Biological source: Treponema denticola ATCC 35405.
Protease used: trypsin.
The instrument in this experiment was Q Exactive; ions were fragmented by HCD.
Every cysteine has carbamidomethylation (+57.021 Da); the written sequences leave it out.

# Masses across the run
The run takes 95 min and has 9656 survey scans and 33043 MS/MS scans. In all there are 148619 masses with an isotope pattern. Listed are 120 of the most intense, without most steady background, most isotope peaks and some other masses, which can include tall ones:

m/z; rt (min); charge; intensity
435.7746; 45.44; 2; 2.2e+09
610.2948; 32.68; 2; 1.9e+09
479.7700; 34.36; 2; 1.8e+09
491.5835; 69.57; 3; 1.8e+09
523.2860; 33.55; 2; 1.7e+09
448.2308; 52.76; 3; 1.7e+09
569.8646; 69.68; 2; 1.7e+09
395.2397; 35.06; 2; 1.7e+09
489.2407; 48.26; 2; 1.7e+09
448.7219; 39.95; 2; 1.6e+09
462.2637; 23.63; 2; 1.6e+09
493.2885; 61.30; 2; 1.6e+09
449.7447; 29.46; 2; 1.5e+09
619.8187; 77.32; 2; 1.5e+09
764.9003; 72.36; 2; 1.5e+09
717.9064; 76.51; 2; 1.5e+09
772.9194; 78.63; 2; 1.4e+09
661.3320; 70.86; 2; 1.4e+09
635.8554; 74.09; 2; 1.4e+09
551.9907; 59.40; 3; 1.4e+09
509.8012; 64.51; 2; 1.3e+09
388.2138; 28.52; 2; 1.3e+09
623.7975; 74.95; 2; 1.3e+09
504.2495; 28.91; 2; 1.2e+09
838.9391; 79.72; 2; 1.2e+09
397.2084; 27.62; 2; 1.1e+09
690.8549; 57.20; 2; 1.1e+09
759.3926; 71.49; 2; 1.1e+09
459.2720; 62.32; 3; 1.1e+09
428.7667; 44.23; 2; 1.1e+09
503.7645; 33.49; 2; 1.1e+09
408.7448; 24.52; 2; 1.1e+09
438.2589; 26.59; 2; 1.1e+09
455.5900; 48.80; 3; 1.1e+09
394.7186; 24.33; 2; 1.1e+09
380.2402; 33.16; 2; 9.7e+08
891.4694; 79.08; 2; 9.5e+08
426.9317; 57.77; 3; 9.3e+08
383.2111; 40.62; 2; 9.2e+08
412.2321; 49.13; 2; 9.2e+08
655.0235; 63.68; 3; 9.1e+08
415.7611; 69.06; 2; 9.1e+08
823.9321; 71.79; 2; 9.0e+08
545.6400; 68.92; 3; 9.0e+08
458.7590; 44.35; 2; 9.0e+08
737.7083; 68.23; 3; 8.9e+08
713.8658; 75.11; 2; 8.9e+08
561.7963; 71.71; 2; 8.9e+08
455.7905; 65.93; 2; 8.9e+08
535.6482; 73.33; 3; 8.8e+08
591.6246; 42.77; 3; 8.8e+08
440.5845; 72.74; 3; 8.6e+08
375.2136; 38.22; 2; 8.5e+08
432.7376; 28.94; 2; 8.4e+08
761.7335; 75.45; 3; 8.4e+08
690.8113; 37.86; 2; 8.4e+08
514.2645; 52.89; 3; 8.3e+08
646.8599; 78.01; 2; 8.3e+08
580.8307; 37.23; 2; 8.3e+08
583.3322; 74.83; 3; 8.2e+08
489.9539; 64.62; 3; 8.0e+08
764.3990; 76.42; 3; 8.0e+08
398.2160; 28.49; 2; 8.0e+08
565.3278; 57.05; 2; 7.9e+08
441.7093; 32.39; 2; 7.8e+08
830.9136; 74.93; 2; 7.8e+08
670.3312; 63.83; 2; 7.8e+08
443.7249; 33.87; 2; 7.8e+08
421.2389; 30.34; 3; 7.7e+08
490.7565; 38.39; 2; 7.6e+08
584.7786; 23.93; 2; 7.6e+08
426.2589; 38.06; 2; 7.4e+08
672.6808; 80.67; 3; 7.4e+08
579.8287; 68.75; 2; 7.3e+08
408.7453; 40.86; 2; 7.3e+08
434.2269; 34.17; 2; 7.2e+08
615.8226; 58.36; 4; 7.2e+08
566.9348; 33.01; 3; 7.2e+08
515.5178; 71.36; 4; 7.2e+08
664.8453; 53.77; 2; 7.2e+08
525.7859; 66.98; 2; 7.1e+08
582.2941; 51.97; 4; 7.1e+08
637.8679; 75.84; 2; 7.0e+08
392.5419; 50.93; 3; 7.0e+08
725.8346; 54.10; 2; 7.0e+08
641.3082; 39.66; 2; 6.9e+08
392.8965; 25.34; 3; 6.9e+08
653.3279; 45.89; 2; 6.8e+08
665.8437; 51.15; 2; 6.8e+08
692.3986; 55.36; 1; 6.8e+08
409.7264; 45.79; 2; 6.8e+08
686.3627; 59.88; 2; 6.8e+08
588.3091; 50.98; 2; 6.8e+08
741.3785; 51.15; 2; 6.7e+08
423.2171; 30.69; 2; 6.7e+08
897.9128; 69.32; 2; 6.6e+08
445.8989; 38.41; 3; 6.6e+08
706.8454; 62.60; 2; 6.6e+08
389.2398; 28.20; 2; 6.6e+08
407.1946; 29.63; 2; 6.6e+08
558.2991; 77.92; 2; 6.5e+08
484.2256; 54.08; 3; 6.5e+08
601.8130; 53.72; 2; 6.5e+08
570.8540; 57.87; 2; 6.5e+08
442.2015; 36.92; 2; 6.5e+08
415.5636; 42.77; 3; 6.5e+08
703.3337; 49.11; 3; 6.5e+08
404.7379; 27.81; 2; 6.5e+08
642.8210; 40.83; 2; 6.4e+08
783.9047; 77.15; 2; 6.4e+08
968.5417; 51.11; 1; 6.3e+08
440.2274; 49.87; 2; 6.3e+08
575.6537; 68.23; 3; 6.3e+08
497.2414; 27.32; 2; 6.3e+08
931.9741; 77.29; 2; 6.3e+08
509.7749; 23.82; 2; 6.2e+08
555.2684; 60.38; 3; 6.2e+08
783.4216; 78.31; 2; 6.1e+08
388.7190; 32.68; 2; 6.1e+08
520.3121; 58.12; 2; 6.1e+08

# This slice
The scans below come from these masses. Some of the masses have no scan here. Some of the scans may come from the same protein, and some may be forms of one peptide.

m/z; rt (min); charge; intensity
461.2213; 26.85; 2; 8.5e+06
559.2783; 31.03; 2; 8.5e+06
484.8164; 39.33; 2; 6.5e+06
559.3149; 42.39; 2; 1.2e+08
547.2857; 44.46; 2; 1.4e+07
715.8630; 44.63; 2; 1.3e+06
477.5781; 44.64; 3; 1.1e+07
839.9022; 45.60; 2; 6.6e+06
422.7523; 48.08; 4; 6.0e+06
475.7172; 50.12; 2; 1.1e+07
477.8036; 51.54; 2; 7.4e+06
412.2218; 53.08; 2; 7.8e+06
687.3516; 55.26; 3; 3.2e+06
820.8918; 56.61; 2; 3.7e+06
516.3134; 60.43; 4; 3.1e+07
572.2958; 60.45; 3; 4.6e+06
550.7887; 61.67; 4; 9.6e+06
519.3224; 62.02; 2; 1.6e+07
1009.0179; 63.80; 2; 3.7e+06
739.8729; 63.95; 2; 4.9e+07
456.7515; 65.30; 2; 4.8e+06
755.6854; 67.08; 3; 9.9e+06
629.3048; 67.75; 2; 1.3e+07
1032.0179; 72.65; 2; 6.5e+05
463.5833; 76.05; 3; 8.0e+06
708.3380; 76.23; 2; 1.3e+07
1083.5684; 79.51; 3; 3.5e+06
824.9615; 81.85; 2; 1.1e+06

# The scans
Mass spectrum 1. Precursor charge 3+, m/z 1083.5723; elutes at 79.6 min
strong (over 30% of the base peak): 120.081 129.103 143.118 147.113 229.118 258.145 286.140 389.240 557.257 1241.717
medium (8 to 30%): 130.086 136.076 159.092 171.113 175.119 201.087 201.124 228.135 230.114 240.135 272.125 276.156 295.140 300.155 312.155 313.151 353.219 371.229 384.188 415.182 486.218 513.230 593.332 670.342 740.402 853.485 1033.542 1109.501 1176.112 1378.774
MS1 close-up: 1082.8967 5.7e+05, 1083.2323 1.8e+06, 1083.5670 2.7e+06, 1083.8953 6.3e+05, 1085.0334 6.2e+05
Ions assigned: 120.081 [immonium F], 129.103 [y1-H2O], 130.086 [y1-NH3], 143.118 [internal GI-CO], 147.113 [y1], 159.092 [immonium W], 171.113 [internal GI], 201.087 [internal EA], 201.124 [a2], 228.135 [internal LN], 229.118 [b2], 258.145 [a3], 272.125 [internal EAA], 276.156 [y2], 286.140 [b3], 295.140 [internal PSQ-H2O], 300.155 [internal GIE], 313.151 [internal PSQ], 371.229 [y3-H2O], 384.188 [internal PSQA], 389.240 [y3], 415.182 [internal DGIE], 513.230 [internal PSQAE], 593.332 [internal PPLGVE], 670.342 [b7], 1241.717 [y11], 1378.774 [y12]
Candidates:
1. IDGIEAALNPSQAEWSSVHPPLGVEFILEK at M+2 | leaning
2. IDGIEAALNPSQ(+0.98)AEWSSVHPPLGVEFILEK at M+1 | doubtful
Either deamidation, or the instrument picked a heavier isotope.
Source protein: FecR protein domain-containing protein (TDE_1985, Q73L80)

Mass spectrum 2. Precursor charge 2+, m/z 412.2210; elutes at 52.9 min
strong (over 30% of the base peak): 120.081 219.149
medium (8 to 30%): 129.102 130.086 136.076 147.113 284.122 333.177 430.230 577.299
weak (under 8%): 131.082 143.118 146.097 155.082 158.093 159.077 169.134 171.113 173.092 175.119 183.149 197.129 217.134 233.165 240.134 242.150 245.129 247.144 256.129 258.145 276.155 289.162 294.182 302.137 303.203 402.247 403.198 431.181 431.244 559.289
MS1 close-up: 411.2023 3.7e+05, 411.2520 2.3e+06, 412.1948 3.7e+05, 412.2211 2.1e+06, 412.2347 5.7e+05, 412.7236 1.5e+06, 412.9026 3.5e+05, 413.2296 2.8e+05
Ions assigned: 120.081 [immonium F], 129.102 [y1-H2O], 130.086 [y1-NH3], 147.113 [y1], 155.082 [internal PG], 217.134 [internal FP-CO], 219.149 [a2], 245.129 [internal FP], 247.144 [b2], 258.145 [y2-H2O], 276.155 [y2], 284.122 [internal PGE], 333.177 [y3], 430.230 [y4], 559.289 [y5-H2O], 577.299 [y5]
Candidates:
1. FVFPGEK | confident
Source protein: FecR protein domain-containing protein (TDE_1985, Q73L80)

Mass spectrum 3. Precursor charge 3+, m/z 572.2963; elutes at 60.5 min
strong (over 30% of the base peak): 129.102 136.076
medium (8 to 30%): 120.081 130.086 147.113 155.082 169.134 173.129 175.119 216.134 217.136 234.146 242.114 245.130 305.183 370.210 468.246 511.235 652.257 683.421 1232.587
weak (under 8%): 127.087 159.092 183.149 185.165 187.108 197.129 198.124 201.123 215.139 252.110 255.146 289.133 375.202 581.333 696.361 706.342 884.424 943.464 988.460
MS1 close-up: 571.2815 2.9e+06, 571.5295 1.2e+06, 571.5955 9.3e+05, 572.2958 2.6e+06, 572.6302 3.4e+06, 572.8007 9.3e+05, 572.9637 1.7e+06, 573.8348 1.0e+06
Ions assigned: 120.081 [immonium F], 129.102 [y1-H2O], 130.086 [y1-NH3], 136.076 [immonium Y], 147.113 [y1], 183.149 [a2], 216.134 [y2-H2O], 234.146 [y2], 242.114 [internal PGS], 305.183 [y3], 370.210 [internal PGSK], 468.246 [y4], 581.333 [y5], 696.361 [y6], 988.460 [y8], 1232.587 [y10]
Candidates:
1. IPGSKPFYEDLYASK | confident
Source protein: FecR protein domain-containing protein (TDE_1985, Q73L80)

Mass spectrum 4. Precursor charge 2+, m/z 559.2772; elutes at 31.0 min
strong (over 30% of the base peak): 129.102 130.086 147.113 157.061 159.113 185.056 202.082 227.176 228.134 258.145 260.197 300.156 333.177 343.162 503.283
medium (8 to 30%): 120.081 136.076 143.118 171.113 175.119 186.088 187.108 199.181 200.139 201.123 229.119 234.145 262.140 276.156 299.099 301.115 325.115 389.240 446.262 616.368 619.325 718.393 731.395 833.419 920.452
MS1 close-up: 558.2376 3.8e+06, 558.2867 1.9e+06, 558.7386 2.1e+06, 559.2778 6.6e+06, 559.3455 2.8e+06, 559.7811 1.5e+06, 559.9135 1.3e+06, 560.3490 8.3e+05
Ions assigned: 129.102 [y1-H2O], 130.086 [y1-NH3], 147.113 [y1], 185.056 [b2-NH3], 202.082 [b2], 258.145 [y2-H2O], 276.156 [y2], 299.099 [b3-NH3], 300.156 [internal ADI], 301.115 [internal NAD], 343.162 [internal DIN], 389.240 [y3], 503.283 [y4], 616.368 [y5], 731.395 [y6]
Candidates:
1. SNNADINIEK | confident
Source protein: FecR protein domain-containing protein (TDE_1985, Q73L80)

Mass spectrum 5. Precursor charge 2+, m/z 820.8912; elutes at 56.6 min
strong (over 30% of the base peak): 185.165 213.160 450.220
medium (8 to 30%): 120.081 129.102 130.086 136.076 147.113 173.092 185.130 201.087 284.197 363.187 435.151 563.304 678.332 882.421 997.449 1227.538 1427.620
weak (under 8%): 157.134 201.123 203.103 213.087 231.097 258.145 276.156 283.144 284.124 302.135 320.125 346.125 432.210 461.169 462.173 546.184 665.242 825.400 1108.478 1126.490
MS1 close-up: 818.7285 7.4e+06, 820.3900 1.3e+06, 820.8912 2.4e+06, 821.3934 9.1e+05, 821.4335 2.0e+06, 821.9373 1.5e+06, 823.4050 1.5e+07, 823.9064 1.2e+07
Ions assigned: 120.081 [immonium F], 129.102 [y1-H2O], 130.086 [y1-NH3], 147.113 [y1], 157.134 [internal IA-CO], 173.092 [internal AE-CO], 185.130 [internal IA], 185.165 [a2], 201.087 [internal AE], 201.123 [internal IS], 203.103 [internal ET-CO], 213.087 [internal ET-H2O], 213.160 [b2], 231.097 [internal ET], 258.145 [y2-H2O], 276.156 [y2], 284.124 [internal AET-H2O], 284.197 [b3], 302.135 [internal AET], 320.125 [internal DGF], 346.125 [internal TED], 363.187 [y3], 432.210 [y4-H2O], 435.151 [internal DGFD], 450.220 [y4], 563.304 [y5], 678.332 [y6], 825.400 [y7], 882.421 [y8], 997.449 [y9], 1108.478 [y10-H2O], 1126.490 [y10], 1227.538 [y11], 1427.620 [y13]
Candidates:
1. VIAETEDGFDISSEK at M+1 | confident
Source protein: FecR protein domain-containing protein (TDE_1985, Q73L80)

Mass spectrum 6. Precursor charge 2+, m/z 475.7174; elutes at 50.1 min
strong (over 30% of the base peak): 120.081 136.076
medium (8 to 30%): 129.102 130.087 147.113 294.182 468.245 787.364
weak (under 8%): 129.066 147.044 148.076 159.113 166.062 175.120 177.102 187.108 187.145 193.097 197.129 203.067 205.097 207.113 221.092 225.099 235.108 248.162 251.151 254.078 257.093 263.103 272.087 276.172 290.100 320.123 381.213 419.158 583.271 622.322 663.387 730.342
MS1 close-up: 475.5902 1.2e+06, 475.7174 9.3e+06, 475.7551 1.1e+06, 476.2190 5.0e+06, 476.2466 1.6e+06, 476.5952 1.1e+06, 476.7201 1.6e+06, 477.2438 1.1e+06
Ions assigned: 120.081 [immonium F], 129.102 [y1-H2O], 130.087 [y1-NH3], 136.076 [immonium Y], 147.113 [y1], 177.102 [internal GF-CO], 193.097 [a2], 203.067 [internal DS], 205.097 [internal GF], 207.113 [internal SF-CO], 221.092 [b2], 235.108 [internal SF], 263.103 [internal FD], 272.087 [internal DSS-H2O], 276.172 [y2-H2O], 290.100 [internal DSS], 294.182 [y2], 320.123 [internal GFD], 381.213 [y3], 468.245 [y4], 583.271 [y5], 730.342 [y6], 787.364 [y7]
Candidates:
1. YGFDSSFK | confident
Source protein: FecR protein domain-containing protein (TDE_1985, Q73L80)

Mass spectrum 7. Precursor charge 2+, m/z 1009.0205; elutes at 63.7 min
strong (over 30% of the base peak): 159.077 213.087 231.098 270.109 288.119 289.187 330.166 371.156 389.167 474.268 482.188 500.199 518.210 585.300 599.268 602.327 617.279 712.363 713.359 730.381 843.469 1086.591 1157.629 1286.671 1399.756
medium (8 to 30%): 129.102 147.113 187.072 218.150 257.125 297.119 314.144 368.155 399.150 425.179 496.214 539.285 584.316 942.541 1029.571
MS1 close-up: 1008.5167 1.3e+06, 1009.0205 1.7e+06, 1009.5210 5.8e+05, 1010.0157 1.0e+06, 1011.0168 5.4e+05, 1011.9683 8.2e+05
Ions assigned: 129.102 [y1-H2O], 147.113 [y1], 159.077 [b2], 187.072 [internal GE], 213.087 [internal ET-H2O], 218.150 [y2], 231.098 [internal ET], 257.125 [internal QQ], 270.109 [b3-H2O], 288.119 [b3], 289.187 [y3], 314.144 [internal QQG], 330.166 [internal TEV], 371.156 [b4-H2O], 389.167 [b4], 474.268 [y5], 500.199 [b5-H2O], 518.210 [b5], 585.300 [y6-NH3], 599.268 [b6-H2O], 602.327 [y6], 617.279 [b6], 713.359 [y7-NH3], 730.381 [y7], 843.469 [y8], 942.541 [y9], 1029.571 [y10], 1086.591 [y11], 1157.629 [y12], 1399.756 [y14]
Candidates:
1. TGETEVLEAGSVLQQGQAAK at M+1 | confident
Source protein: FecR protein domain-containing protein (TDE_1985, Q73L80)

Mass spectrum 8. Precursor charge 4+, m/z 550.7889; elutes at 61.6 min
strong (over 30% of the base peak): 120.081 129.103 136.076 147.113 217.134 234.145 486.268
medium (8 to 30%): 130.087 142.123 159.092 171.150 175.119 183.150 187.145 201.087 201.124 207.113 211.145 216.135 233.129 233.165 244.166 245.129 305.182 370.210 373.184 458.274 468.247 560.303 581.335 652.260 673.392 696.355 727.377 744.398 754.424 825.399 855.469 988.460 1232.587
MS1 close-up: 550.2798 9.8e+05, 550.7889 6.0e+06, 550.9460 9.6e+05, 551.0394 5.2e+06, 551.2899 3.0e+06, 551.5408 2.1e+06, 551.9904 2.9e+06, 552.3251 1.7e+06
Relative to scan 3, the neutral mass is about 485.26 Da heavier. Shared peaks include scan 3's y1, y2, y3, y4, y5, y6, y8 and y10.
Ions assigned: 120.081 [immonium F], 129.103 [y1-H2O], 130.087 [y1-NH3], 136.076 [immonium Y], 147.113 [y1], 183.150 [internal IP-CO], 187.145 [a2], 211.145 [internal IP], 216.135 [y2-H2O], 217.134 [internal PF-CO], 234.145 [y2], 245.129 [internal PF], 305.182 [y3], 370.210 [internal PGSK], 373.184 [internal TDR], 458.274 [a4], 468.247 [y4], 486.268 [b4], 581.335 [y5], 652.260 [internal PFYED], 696.355 [y6], 825.399 [y7], 988.460 [y8], 1232.587 [y10]
Candidates:
1. LTDRIPGSKPFYEDLYASK | confident
Source protein: FecR protein domain-containing protein (TDE_1985, Q73L80)

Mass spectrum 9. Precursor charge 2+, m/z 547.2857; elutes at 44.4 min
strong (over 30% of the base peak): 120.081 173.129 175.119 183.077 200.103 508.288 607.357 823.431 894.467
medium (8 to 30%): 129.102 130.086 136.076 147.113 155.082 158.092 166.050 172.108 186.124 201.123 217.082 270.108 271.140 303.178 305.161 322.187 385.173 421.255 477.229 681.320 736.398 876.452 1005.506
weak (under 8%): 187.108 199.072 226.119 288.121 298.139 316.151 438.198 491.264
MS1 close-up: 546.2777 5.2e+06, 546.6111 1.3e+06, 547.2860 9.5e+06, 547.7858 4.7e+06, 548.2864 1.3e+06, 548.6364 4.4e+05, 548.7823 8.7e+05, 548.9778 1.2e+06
Ions assigned: 120.081 [immonium F], 158.092 [y1-NH3], 172.108 [a2], 175.119 [y1], 183.077 [b2-NH3], 187.108 [internal VS], 199.072 [internal SE-H2O], 200.103 [b2], 217.082 [internal SE], 270.108 [internal ASE-H2O], 271.140 [b3], 288.121 [internal ASE], 298.139 [internal SEV-H2O], 305.161 [y2-NH3], 316.151 [internal SEV], 322.187 [y2], 421.255 [y3], 491.264 [y4-NH3], 508.288 [y4], 607.357 [y5], 736.398 [y6], 823.431 [y7], 876.452 [y8-H2O], 894.467 [y8], 1005.506 [y9-NH3]
Candidates:
1. AQASEVSVFR | confident
Source protein: FecR protein domain-containing protein (TDE_1985, Q73L80)

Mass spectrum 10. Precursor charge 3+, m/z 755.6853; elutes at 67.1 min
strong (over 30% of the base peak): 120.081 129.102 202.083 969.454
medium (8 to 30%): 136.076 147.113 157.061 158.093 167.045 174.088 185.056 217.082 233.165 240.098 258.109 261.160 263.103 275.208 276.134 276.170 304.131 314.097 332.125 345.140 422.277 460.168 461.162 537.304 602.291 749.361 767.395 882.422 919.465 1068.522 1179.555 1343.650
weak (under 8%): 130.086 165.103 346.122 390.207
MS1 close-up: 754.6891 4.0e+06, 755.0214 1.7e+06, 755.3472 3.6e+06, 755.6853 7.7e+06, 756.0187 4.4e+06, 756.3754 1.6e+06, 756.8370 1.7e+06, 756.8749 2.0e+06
Ions assigned: 120.081 [immonium F], 129.102 [y1-H2O], 130.086 [y1-NH3], 147.113 [y1], 174.088 [a2], 185.056 [b2-NH3], 202.083 [b2], 217.082 [internal SE], 233.165 [internal IF-CO], 240.098 [internal EQ-H2O], 258.109 [internal EQ], 261.160 [internal IF], 263.103 [internal FD], 275.208 [y2], 276.134 [internal FQ], 276.170 [internal FK], 332.125 [b3-NH3], 345.140 [internal SEQ], 346.122 [internal DTE], 422.277 [y3], 460.168 [internal DSEQ], 537.304 [y4], 767.395 [y6], 882.422 [y7], 969.454 [y8], 1068.522 [y9], 1179.555 [y10-NH3], 1343.650 [y11]
Candidates:
1. SNFDSEQIFQVSDTEDFKK at M+1 | confident
Source protein: FecR protein domain-containing protein (TDE_1985, Q73L80)

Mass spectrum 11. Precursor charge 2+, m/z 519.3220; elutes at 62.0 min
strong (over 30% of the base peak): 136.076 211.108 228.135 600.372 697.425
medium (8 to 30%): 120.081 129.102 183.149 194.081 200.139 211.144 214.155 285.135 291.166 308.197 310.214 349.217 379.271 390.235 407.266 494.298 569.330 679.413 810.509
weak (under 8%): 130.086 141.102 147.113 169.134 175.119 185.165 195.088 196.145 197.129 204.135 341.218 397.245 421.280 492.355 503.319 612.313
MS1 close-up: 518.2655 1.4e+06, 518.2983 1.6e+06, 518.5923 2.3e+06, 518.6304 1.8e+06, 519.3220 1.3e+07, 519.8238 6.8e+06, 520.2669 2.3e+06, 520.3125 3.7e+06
Ions assigned: 129.102 [y1-H2O], 130.086 [y1-NH3], 147.113 [y1], 183.149 [internal LP-CO], 200.139 [a2], 204.135 [y2], 211.108 [b2-NH3], 211.144 [internal LP], 228.135 [b2], 291.166 [y3], 308.197 [internal LPP], 310.214 [internal PLV], 341.218 [b3], 349.217 [y7++], 390.235 [y4], 397.245 [y8-NH3++], 407.266 [internal PPLV], 421.280 [internal LPPL], 494.298 [internal PPLVS], 503.319 [y5], 600.372 [y6], 679.413 [y7-H2O], 697.425 [y7], 810.509 [y8]
Candidates:
1. VQLPPLVSGK | confident
Source protein: FecR protein domain-containing protein (TDE_1985, Q73L80)

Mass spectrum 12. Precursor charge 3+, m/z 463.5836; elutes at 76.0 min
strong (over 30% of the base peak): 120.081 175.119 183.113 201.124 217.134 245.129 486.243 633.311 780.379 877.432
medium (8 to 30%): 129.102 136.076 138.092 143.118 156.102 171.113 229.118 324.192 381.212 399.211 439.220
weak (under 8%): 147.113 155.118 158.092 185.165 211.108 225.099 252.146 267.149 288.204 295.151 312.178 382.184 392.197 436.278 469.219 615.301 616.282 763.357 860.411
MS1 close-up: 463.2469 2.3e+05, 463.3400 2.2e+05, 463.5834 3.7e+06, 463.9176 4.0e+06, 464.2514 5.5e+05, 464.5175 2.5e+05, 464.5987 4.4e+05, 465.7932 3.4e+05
Ions assigned: 120.081 [immonium F], 143.118 [internal LG-CO], 158.092 [y1-NH3], 171.113 [internal LG], 175.119 [y1], 201.124 [a2], 211.108 [b2-H2O], 217.134 [internal PF-CO], 225.099 [internal SH], 229.118 [b2], 245.129 [internal PF], 295.151 [y2-NH3], 312.178 [y2], 324.192 [b3-H2O], 381.212 [b4-H2O], 382.184 [y3-NH3], 392.197 [internal PFF], 399.211 [y3], 439.220 [y7++], 469.219 [y4-NH3], 486.243 [y4], 615.301 [y5-H2O], 616.282 [y5-NH3], 633.311 [y5], 763.357 [y6-NH3], 780.379 [y6], 860.411 [y7-NH3], 877.432 [y7]
Candidates:
1. EVLGIPFFSSHR | confident
Source protein: FecR protein domain-containing protein (TDE_1985, Q73L80)

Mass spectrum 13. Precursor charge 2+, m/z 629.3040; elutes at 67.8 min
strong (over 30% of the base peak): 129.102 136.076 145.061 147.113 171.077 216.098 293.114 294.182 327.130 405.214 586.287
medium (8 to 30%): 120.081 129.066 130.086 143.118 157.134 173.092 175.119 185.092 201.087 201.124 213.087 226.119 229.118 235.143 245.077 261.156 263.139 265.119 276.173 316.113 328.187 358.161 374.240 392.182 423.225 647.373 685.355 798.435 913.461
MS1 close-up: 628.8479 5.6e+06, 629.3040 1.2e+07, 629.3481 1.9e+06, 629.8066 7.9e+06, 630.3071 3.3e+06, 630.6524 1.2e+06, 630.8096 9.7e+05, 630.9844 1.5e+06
Ions assigned: 120.081 [immonium F], 129.066 [internal GA], 129.102 [y1-H2O], 130.086 [y1-NH3], 136.076 [immonium Y], 145.061 [b2], 147.113 [y1], 173.092 [internal AE-CO], 201.087 [internal AE], 201.124 [internal DL-CO], 216.098 [b3], 229.118 [internal DL], 235.143 [internal VY-CO], 245.077 [internal ED], 263.139 [internal VY], 265.119 [internal YE-CO], 293.114 [internal YE], 294.182 [y2], 316.113 [internal AED], 327.130 [b4-H2O], 328.187 [internal DLV], 358.161 [internal EDL], 392.182 [internal VYE], 405.214 [y3-H2O], 423.225 [y3], 586.287 [y4], 685.355 [y5], 798.435 [y6], 913.461 [y7]
Candidates:
1. SGAEDLVYEFK | confident
Source protein: FecR protein domain-containing protein (TDE_1985, Q73L80)

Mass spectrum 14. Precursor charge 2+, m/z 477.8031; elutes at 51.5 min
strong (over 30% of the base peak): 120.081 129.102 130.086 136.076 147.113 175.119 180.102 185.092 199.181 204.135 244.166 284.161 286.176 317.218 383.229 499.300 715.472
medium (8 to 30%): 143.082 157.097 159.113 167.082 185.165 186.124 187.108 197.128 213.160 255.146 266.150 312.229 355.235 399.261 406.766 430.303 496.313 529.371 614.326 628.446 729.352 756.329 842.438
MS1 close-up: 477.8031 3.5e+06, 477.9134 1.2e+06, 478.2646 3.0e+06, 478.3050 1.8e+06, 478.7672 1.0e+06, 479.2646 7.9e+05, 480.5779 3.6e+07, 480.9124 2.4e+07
Ions assigned: 129.102 [y1-H2O], 130.086 [y1-NH3], 143.082 [b2], 147.113 [y1], 186.124 [y2-H2O], 187.108 [y2-NH3], 204.135 [y2], 266.150 [internal PSV-H2O], 284.161 [internal PSV], 286.176 [internal SVV], 312.229 [internal VVI], 317.218 [y3], 383.229 [internal PSVV], 399.261 [internal SVVI], 406.766 [y8++], 430.303 [y4], 496.313 [internal PSVVI], 529.371 [y5], 628.446 [y6], 715.472 [y7]
Candidates:
1. AAPSVVIIGK | confident
Source protein: Glycosyl transferase, WecB/TagA/CpsF family (TDE_1876, Q73LI6)
Probable second peptide in the scan: ILDDLNPR/2 at m/z 478.26, with 175.119 [y1], 499.300 [y4], 614.326 [y5], 729.352 [y6], 842.438 [y7]

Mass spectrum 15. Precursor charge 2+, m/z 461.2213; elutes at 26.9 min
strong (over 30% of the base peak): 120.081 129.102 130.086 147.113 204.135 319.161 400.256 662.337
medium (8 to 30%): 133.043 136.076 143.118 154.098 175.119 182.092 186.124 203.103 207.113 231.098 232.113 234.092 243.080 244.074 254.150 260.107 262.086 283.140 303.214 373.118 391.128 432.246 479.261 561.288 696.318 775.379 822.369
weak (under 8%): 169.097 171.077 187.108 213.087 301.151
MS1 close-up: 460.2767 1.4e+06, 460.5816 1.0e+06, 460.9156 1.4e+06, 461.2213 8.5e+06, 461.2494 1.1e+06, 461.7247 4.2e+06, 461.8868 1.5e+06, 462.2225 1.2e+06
Ions assigned: 129.102 [y1-H2O], 130.086 [y1-NH3], 133.043 [immonium C(cam)], 147.113 [y1], 186.124 [y2-H2O], 187.108 [y2-NH3], 204.135 [y2], 232.113 [a2], 260.107 [b2], 301.151 [y3-H2O], 319.161 [y3], 373.118 [internal CTE-H2O], 391.128 [internal CTE], 432.246 [y4], 561.288 [y5], 662.337 [y6], 822.369 [y7]
Candidates:
1. VCTELDGK | confident
Source protein: FecR protein domain-containing protein (TDE_1985, Q73L80)

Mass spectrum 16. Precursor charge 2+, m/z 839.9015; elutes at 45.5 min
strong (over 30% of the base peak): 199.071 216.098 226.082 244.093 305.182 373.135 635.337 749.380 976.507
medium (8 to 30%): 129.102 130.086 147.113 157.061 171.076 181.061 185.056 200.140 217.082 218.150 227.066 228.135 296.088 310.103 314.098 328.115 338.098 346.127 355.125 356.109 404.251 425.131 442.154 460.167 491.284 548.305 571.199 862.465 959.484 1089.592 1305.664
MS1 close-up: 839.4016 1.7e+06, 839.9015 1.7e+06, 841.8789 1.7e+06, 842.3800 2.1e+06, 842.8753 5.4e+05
Ions assigned: 129.102 [y1-H2O], 130.086 [y1-NH3], 147.113 [y1], 199.071 [internal ES-H2O], 200.140 [y2-H2O], 216.098 [a2], 217.082 [internal ES], 218.150 [y2], 226.082 [b2-H2O], 227.066 [b2-NH3], 228.135 [internal LN], 244.093 [b2], 305.182 [y3], 328.115 [internal EES-H2O], 346.127 [internal EES], 355.125 [b3-H2O], 356.109 [b3-NH3], 373.135 [b3], 404.251 [y4], 442.154 [b4-H2O], 460.167 [b4], 491.284 [y5], 548.305 [y6], 571.199 [b5-H2O], 635.337 [y7], 749.380 [y8], 862.465 [y9], 959.484 [y10-NH3], 976.507 [y10], 1089.592 [y11], 1305.664 [y13]
Candidates:
1. NEESELNLNSGSVSAK at M+1 | confident
Source protein: FecR protein domain-containing protein (TDE_1985, Q73L80)

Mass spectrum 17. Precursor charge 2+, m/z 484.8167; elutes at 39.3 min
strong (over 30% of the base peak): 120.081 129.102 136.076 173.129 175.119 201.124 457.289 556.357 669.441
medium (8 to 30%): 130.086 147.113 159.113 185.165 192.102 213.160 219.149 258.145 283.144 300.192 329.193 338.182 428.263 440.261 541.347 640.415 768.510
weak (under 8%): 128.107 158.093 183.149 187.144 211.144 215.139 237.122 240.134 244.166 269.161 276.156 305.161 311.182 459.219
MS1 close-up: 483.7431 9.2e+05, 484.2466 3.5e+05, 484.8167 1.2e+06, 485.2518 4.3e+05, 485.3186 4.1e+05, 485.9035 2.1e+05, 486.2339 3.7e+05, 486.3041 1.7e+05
Ions assigned: 129.102 [y1-H2O], 130.086 [y1-NH3], 147.113 [y1], 173.129 [a2], 185.165 [internal IV-CO], 201.124 [b2], 213.160 [internal IV], 300.192 [b3], 311.182 [internal PGR], 440.261 [y4-NH3], 457.289 [y4], 556.357 [y5], 669.441 [y6], 768.510 [y7]
Candidates:
1. SIVIVPGRK | confident
Source protein: FecR protein domain-containing protein (TDE_1985, Q73L80)

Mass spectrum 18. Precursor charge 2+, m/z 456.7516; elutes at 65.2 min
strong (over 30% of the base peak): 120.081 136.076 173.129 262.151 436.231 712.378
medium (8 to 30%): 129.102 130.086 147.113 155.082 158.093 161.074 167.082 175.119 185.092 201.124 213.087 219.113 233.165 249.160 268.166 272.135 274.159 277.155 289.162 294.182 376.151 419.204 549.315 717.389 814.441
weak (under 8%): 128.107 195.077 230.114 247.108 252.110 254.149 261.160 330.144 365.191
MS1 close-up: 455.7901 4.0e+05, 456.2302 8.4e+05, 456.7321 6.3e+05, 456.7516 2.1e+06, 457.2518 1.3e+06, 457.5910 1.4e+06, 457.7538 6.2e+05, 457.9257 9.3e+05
Ions assigned: 120.081 [immonium F], 136.076 [immonium Y], 158.093 [y1-NH3], 173.129 [a2], 175.119 [y1], 201.124 [b2], 233.165 [internal LF-CO], 249.160 [internal LY-CO], 261.160 [internal LF], 272.135 [y3-NH3], 277.155 [internal LY], 289.162 [y3], 419.204 [y4-NH3], 436.231 [y4], 549.315 [y5], 712.378 [y6]
Candidates:
1. SLYLFGGR | confident
Source protein: Glycosyl transferase, WecB/TagA/CpsF family (TDE_1876, Q73LI6)

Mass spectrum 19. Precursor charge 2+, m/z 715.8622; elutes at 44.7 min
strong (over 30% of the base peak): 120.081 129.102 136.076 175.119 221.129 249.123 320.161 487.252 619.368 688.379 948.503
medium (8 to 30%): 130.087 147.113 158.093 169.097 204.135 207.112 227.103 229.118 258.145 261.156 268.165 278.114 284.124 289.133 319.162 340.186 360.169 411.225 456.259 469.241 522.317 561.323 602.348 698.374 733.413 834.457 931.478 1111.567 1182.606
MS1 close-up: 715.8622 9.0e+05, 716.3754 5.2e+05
Ions assigned: 120.081 [immonium F], 136.076 [immonium Y], 158.093 [y1-NH3], 175.119 [y1], 221.129 [a2], 249.123 [b2], 278.114 [internal YN], 320.161 [b3], 522.317 [y4], 602.348 [y5-NH3], 619.368 [y5], 733.413 [y6], 834.457 [y7], 931.478 [y8-NH3], 948.503 [y8], 1111.567 [y9], 1182.606 [y10]
Candidates:
1. TFAYNTNPPHIR | confident
Source protein: FecR protein domain-containing protein (TDE_1985, Q73L80)

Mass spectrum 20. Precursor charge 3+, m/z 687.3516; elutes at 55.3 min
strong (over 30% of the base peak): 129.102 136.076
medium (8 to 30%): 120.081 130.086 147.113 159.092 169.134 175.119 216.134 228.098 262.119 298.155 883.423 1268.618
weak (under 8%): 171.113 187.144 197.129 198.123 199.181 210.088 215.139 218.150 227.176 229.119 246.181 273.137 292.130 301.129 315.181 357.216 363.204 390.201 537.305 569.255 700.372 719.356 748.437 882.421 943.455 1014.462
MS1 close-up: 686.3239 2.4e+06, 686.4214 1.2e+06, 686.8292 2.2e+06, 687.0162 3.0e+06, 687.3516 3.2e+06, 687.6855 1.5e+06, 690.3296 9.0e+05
Ions assigned: 120.081 [immonium F], 129.102 [y1-H2O], 130.086 [y1-NH3], 136.076 [immonium Y], 147.113 [y1], 159.092 [immonium W], 198.123 [b2-H2O], 216.134 [b2], 246.181 [y2], 357.216 [y3-NH3], 363.204 [b3], 537.305 [y4], 569.255 [internal PVEGAD], 700.372 [y5], 943.455 [y8], 1268.618 [y11]
Candidates:
1. SKFNWKPVEGADYYQVK at M+1 | confident
Source protein: FecR protein domain-containing protein (TDE_1985, Q73L80)

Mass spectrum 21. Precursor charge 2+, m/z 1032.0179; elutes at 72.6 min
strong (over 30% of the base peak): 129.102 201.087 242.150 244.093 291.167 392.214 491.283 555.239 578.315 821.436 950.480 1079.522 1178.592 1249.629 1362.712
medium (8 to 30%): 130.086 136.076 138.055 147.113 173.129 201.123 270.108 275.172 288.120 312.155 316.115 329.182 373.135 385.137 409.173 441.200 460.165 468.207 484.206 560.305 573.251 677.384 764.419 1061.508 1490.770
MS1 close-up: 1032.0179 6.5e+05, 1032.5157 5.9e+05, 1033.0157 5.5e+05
Ions assigned: 129.102 [y1-H2O], 130.086 [y1-NH3], 147.113 [y1], 173.129 [internal SL-CO], 201.087 [internal AE], 201.123 [internal SL], 242.150 [internal LQ], 244.093 [b3], 270.108 [internal AES-H2O], 288.120 [internal AES], 291.167 [y3], 316.115 [internal DAE], 329.182 [internal SLQ], 373.135 [b4], 392.214 [y4], 460.165 [b5], 491.283 [y5], 555.239 [b6-H2O], 560.305 [y6-H2O], 573.251 [b6], 578.315 [y6], 677.384 [y7], 764.419 [y8], 821.436 [y9], 950.480 [y10], 1061.508 [y11-H2O], 1079.522 [y11], 1178.592 [y12], 1249.629 [y13], 1362.712 [y14], 1490.770 [y15]
Candidates:
1. GDAESLQLAVEEGSVSVTGSK | fairly confident
Source protein: FecR protein domain-containing protein (TDE_1985, Q73L80)

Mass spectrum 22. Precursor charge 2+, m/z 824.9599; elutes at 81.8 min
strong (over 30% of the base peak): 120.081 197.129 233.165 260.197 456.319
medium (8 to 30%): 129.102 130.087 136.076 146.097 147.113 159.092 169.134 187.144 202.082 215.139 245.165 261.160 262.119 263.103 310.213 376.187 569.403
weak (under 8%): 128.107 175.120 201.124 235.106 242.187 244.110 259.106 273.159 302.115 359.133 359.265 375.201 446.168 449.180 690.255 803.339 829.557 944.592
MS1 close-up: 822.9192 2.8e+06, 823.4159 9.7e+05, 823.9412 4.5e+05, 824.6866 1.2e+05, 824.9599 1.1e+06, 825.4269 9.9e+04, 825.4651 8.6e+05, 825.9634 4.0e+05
Ions assigned: 120.081 [immonium F], 129.102 [y1-H2O], 130.087 [y1-NH3], 147.113 [y1], 159.092 [immonium W], 169.134 [internal PV-CO], 197.129 [internal PV], 202.082 [internal NS], 233.165 [a2], 235.106 [internal DF-CO], 242.187 [y2-H2O], 244.110 [internal GW], 259.106 [internal NSG], 260.197 [y2], 261.160 [b2], 262.119 [internal FN], 263.103 [internal DF], 302.115 [internal WD], 310.213 [internal IPV], 359.133 [internal GWD], 359.265 [y3], 375.201 [b3], 376.187 [internal DFI], 446.168 [internal SGWD], 449.180 [internal WDF], 456.319 [y4], 569.403 [y5], 803.339 [b7-NH3], 829.557 [y7], 944.592 [y8]
Candidates:
1. LFNSGWDFIIPVLK | confident
Source protein: Glycosyl transferase, WecB/TagA/CpsF family (TDE_1876, Q73LI6)

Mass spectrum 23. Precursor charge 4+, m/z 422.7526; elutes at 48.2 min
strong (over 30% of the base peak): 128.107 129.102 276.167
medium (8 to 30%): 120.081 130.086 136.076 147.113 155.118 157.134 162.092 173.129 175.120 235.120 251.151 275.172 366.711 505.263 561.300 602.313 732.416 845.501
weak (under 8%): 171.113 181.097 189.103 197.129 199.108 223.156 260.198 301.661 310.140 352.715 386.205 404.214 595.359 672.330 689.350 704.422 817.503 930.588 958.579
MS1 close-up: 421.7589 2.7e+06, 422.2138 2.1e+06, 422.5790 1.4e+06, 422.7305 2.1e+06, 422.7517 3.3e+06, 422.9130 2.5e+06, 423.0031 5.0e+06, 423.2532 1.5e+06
Ions assigned: 129.102 [y1-H2O], 130.086 [y1-NH3], 147.113 [y1], 223.156 [a2], 251.151 [b2], 275.172 [y3], 301.661 [y6++], 366.711 [b6++], 386.205 [y4-H2O], 404.214 [y4], 505.263 [y5], 602.313 [y6], 704.422 [a6], 732.416 [b6], 817.503 [a7], 845.501 [b7], 930.588 [a8], 958.579 [b8]
Candidates:
1. HLRPVELLKPTEGAK | confident
Source protein: FecR protein domain-containing protein (TDE_1985, Q73L80)

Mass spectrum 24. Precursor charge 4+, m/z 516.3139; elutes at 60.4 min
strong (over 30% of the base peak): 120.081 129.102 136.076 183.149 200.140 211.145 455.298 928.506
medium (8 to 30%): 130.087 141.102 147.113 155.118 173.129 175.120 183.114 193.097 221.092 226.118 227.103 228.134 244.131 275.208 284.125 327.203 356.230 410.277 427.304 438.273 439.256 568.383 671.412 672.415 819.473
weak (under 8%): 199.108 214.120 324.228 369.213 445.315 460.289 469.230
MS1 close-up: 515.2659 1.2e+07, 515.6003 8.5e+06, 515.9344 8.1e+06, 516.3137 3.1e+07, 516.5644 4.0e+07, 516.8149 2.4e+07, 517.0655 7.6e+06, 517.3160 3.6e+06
Ions assigned: 129.102 [y1-H2O], 130.087 [y1-NH3], 147.113 [y1], 275.208 [y2], 356.230 [b3], 427.304 [a4], 438.273 [b4-NH3], 455.298 [b4], 460.289 [y4], 568.383 [b5], 928.506 [y8]
Candidates:
1. KLNVIPLLDKPELENAKK | fairly confident
Source protein: FecR protein domain-containing protein (TDE_1985, Q73L80)

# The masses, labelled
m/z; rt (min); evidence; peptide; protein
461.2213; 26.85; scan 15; VCTELDGK; FecR protein domain-containing protein (Q73L80)
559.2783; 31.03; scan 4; SNNADINIEK; FecR protein domain-containing protein (Q73L80)
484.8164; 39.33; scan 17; SIVIVPGRK; FecR protein domain-containing protein (Q73L80)
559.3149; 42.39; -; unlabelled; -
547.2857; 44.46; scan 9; AQASEVSVFR; FecR protein domain-containing protein (Q73L80)
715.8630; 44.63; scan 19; TFAYNTNPPHIR; FecR protein domain-containing protein (Q73L80)
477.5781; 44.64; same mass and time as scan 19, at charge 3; TFAYNTNPPHIR; FecR protein domain-containing protein (Q73L80)
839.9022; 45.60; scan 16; NEESELNLNSGSVSAK at M+1; FecR protein domain-containing protein (Q73L80)
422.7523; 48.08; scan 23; HLRPVELLKPTEGAK; FecR protein domain-containing protein (Q73L80)
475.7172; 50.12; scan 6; YGFDSSFK; FecR protein domain-containing protein (Q73L80)
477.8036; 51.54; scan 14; AAPSVVIIGK; Glycosyl transferase, WecB/TagA/CpsF family (Q73LI6)
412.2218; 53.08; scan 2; FVFPGEK; FecR protein domain-containing protein (Q73L80)
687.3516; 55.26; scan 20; SKFNWKPVEGADYYQVK at M+1; FecR protein domain-containing protein (Q73L80)
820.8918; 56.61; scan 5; VIAETEDGFDISSEK at M+1; FecR protein domain-containing protein (Q73L80)
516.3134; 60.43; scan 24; KLNVIPLLDKPELENAKK; FecR protein domain-containing protein (Q73L80)
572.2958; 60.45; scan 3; IPGSKPFYEDLYASK; FecR protein domain-containing protein (Q73L80)
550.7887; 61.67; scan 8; LTDRIPGSKPFYEDLYASK; FecR protein domain-containing protein (Q73L80)
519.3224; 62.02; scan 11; VQLPPLVSGK; FecR protein domain-containing protein (Q73L80)
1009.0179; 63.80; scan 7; TGETEVLEAGSVLQQGQAAK at M+1; FecR protein domain-containing protein (Q73L80)
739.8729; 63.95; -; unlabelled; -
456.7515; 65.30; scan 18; SLYLFGGR; Glycosyl transferase, WecB/TagA/CpsF family (Q73LI6)
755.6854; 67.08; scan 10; SNFDSEQIFQVSDTEDFKK at M+1; FecR protein domain-containing protein (Q73L80)
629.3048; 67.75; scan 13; SGAEDLVYEFK; FecR protein domain-containing protein (Q73L80)
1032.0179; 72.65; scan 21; GDAESLQLAVEEGSVSVTGSK; FecR protein domain-containing protein (Q73L80)
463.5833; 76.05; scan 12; EVLGIPFFSSHR; FecR protein domain-containing protein (Q73L80)
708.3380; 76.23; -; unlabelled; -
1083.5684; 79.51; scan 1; IDGIEAALNPSQAEWSSVHPPLGVEFILEK at M+2 (uncertain); FecR protein domain-containing protein (Q73L80)
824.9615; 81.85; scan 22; LFNSGWDFIIPVLK; Glycosyl transferase, WecB/TagA/CpsF family (Q73LI6)

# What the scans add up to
- Scans 1, 2, 3, 4, 5, 6, 7, 8, 9, 10, 11, 12, 13, 15, 16, 17, 19, 20, 21, 23 and 24: 21 peptides of FecR protein domain-containing protein (TDE_1985, Q73L80). These scans cover residues 123-138, 148-157, 166-206, 315-326, 380-397, 531-549, 575-582, 590-652, 697-741, 758-767, 772-786, 803-821 and 857-867 of its 924 residues.
- Scans 14, 18 and 22: 3 peptides of Glycosyl transferase, WecB/TagA/CpsF family (TDE_1876, Q73LI6). These scans cover residues 105-112, 155-164 and 206-219 of its 246 residues.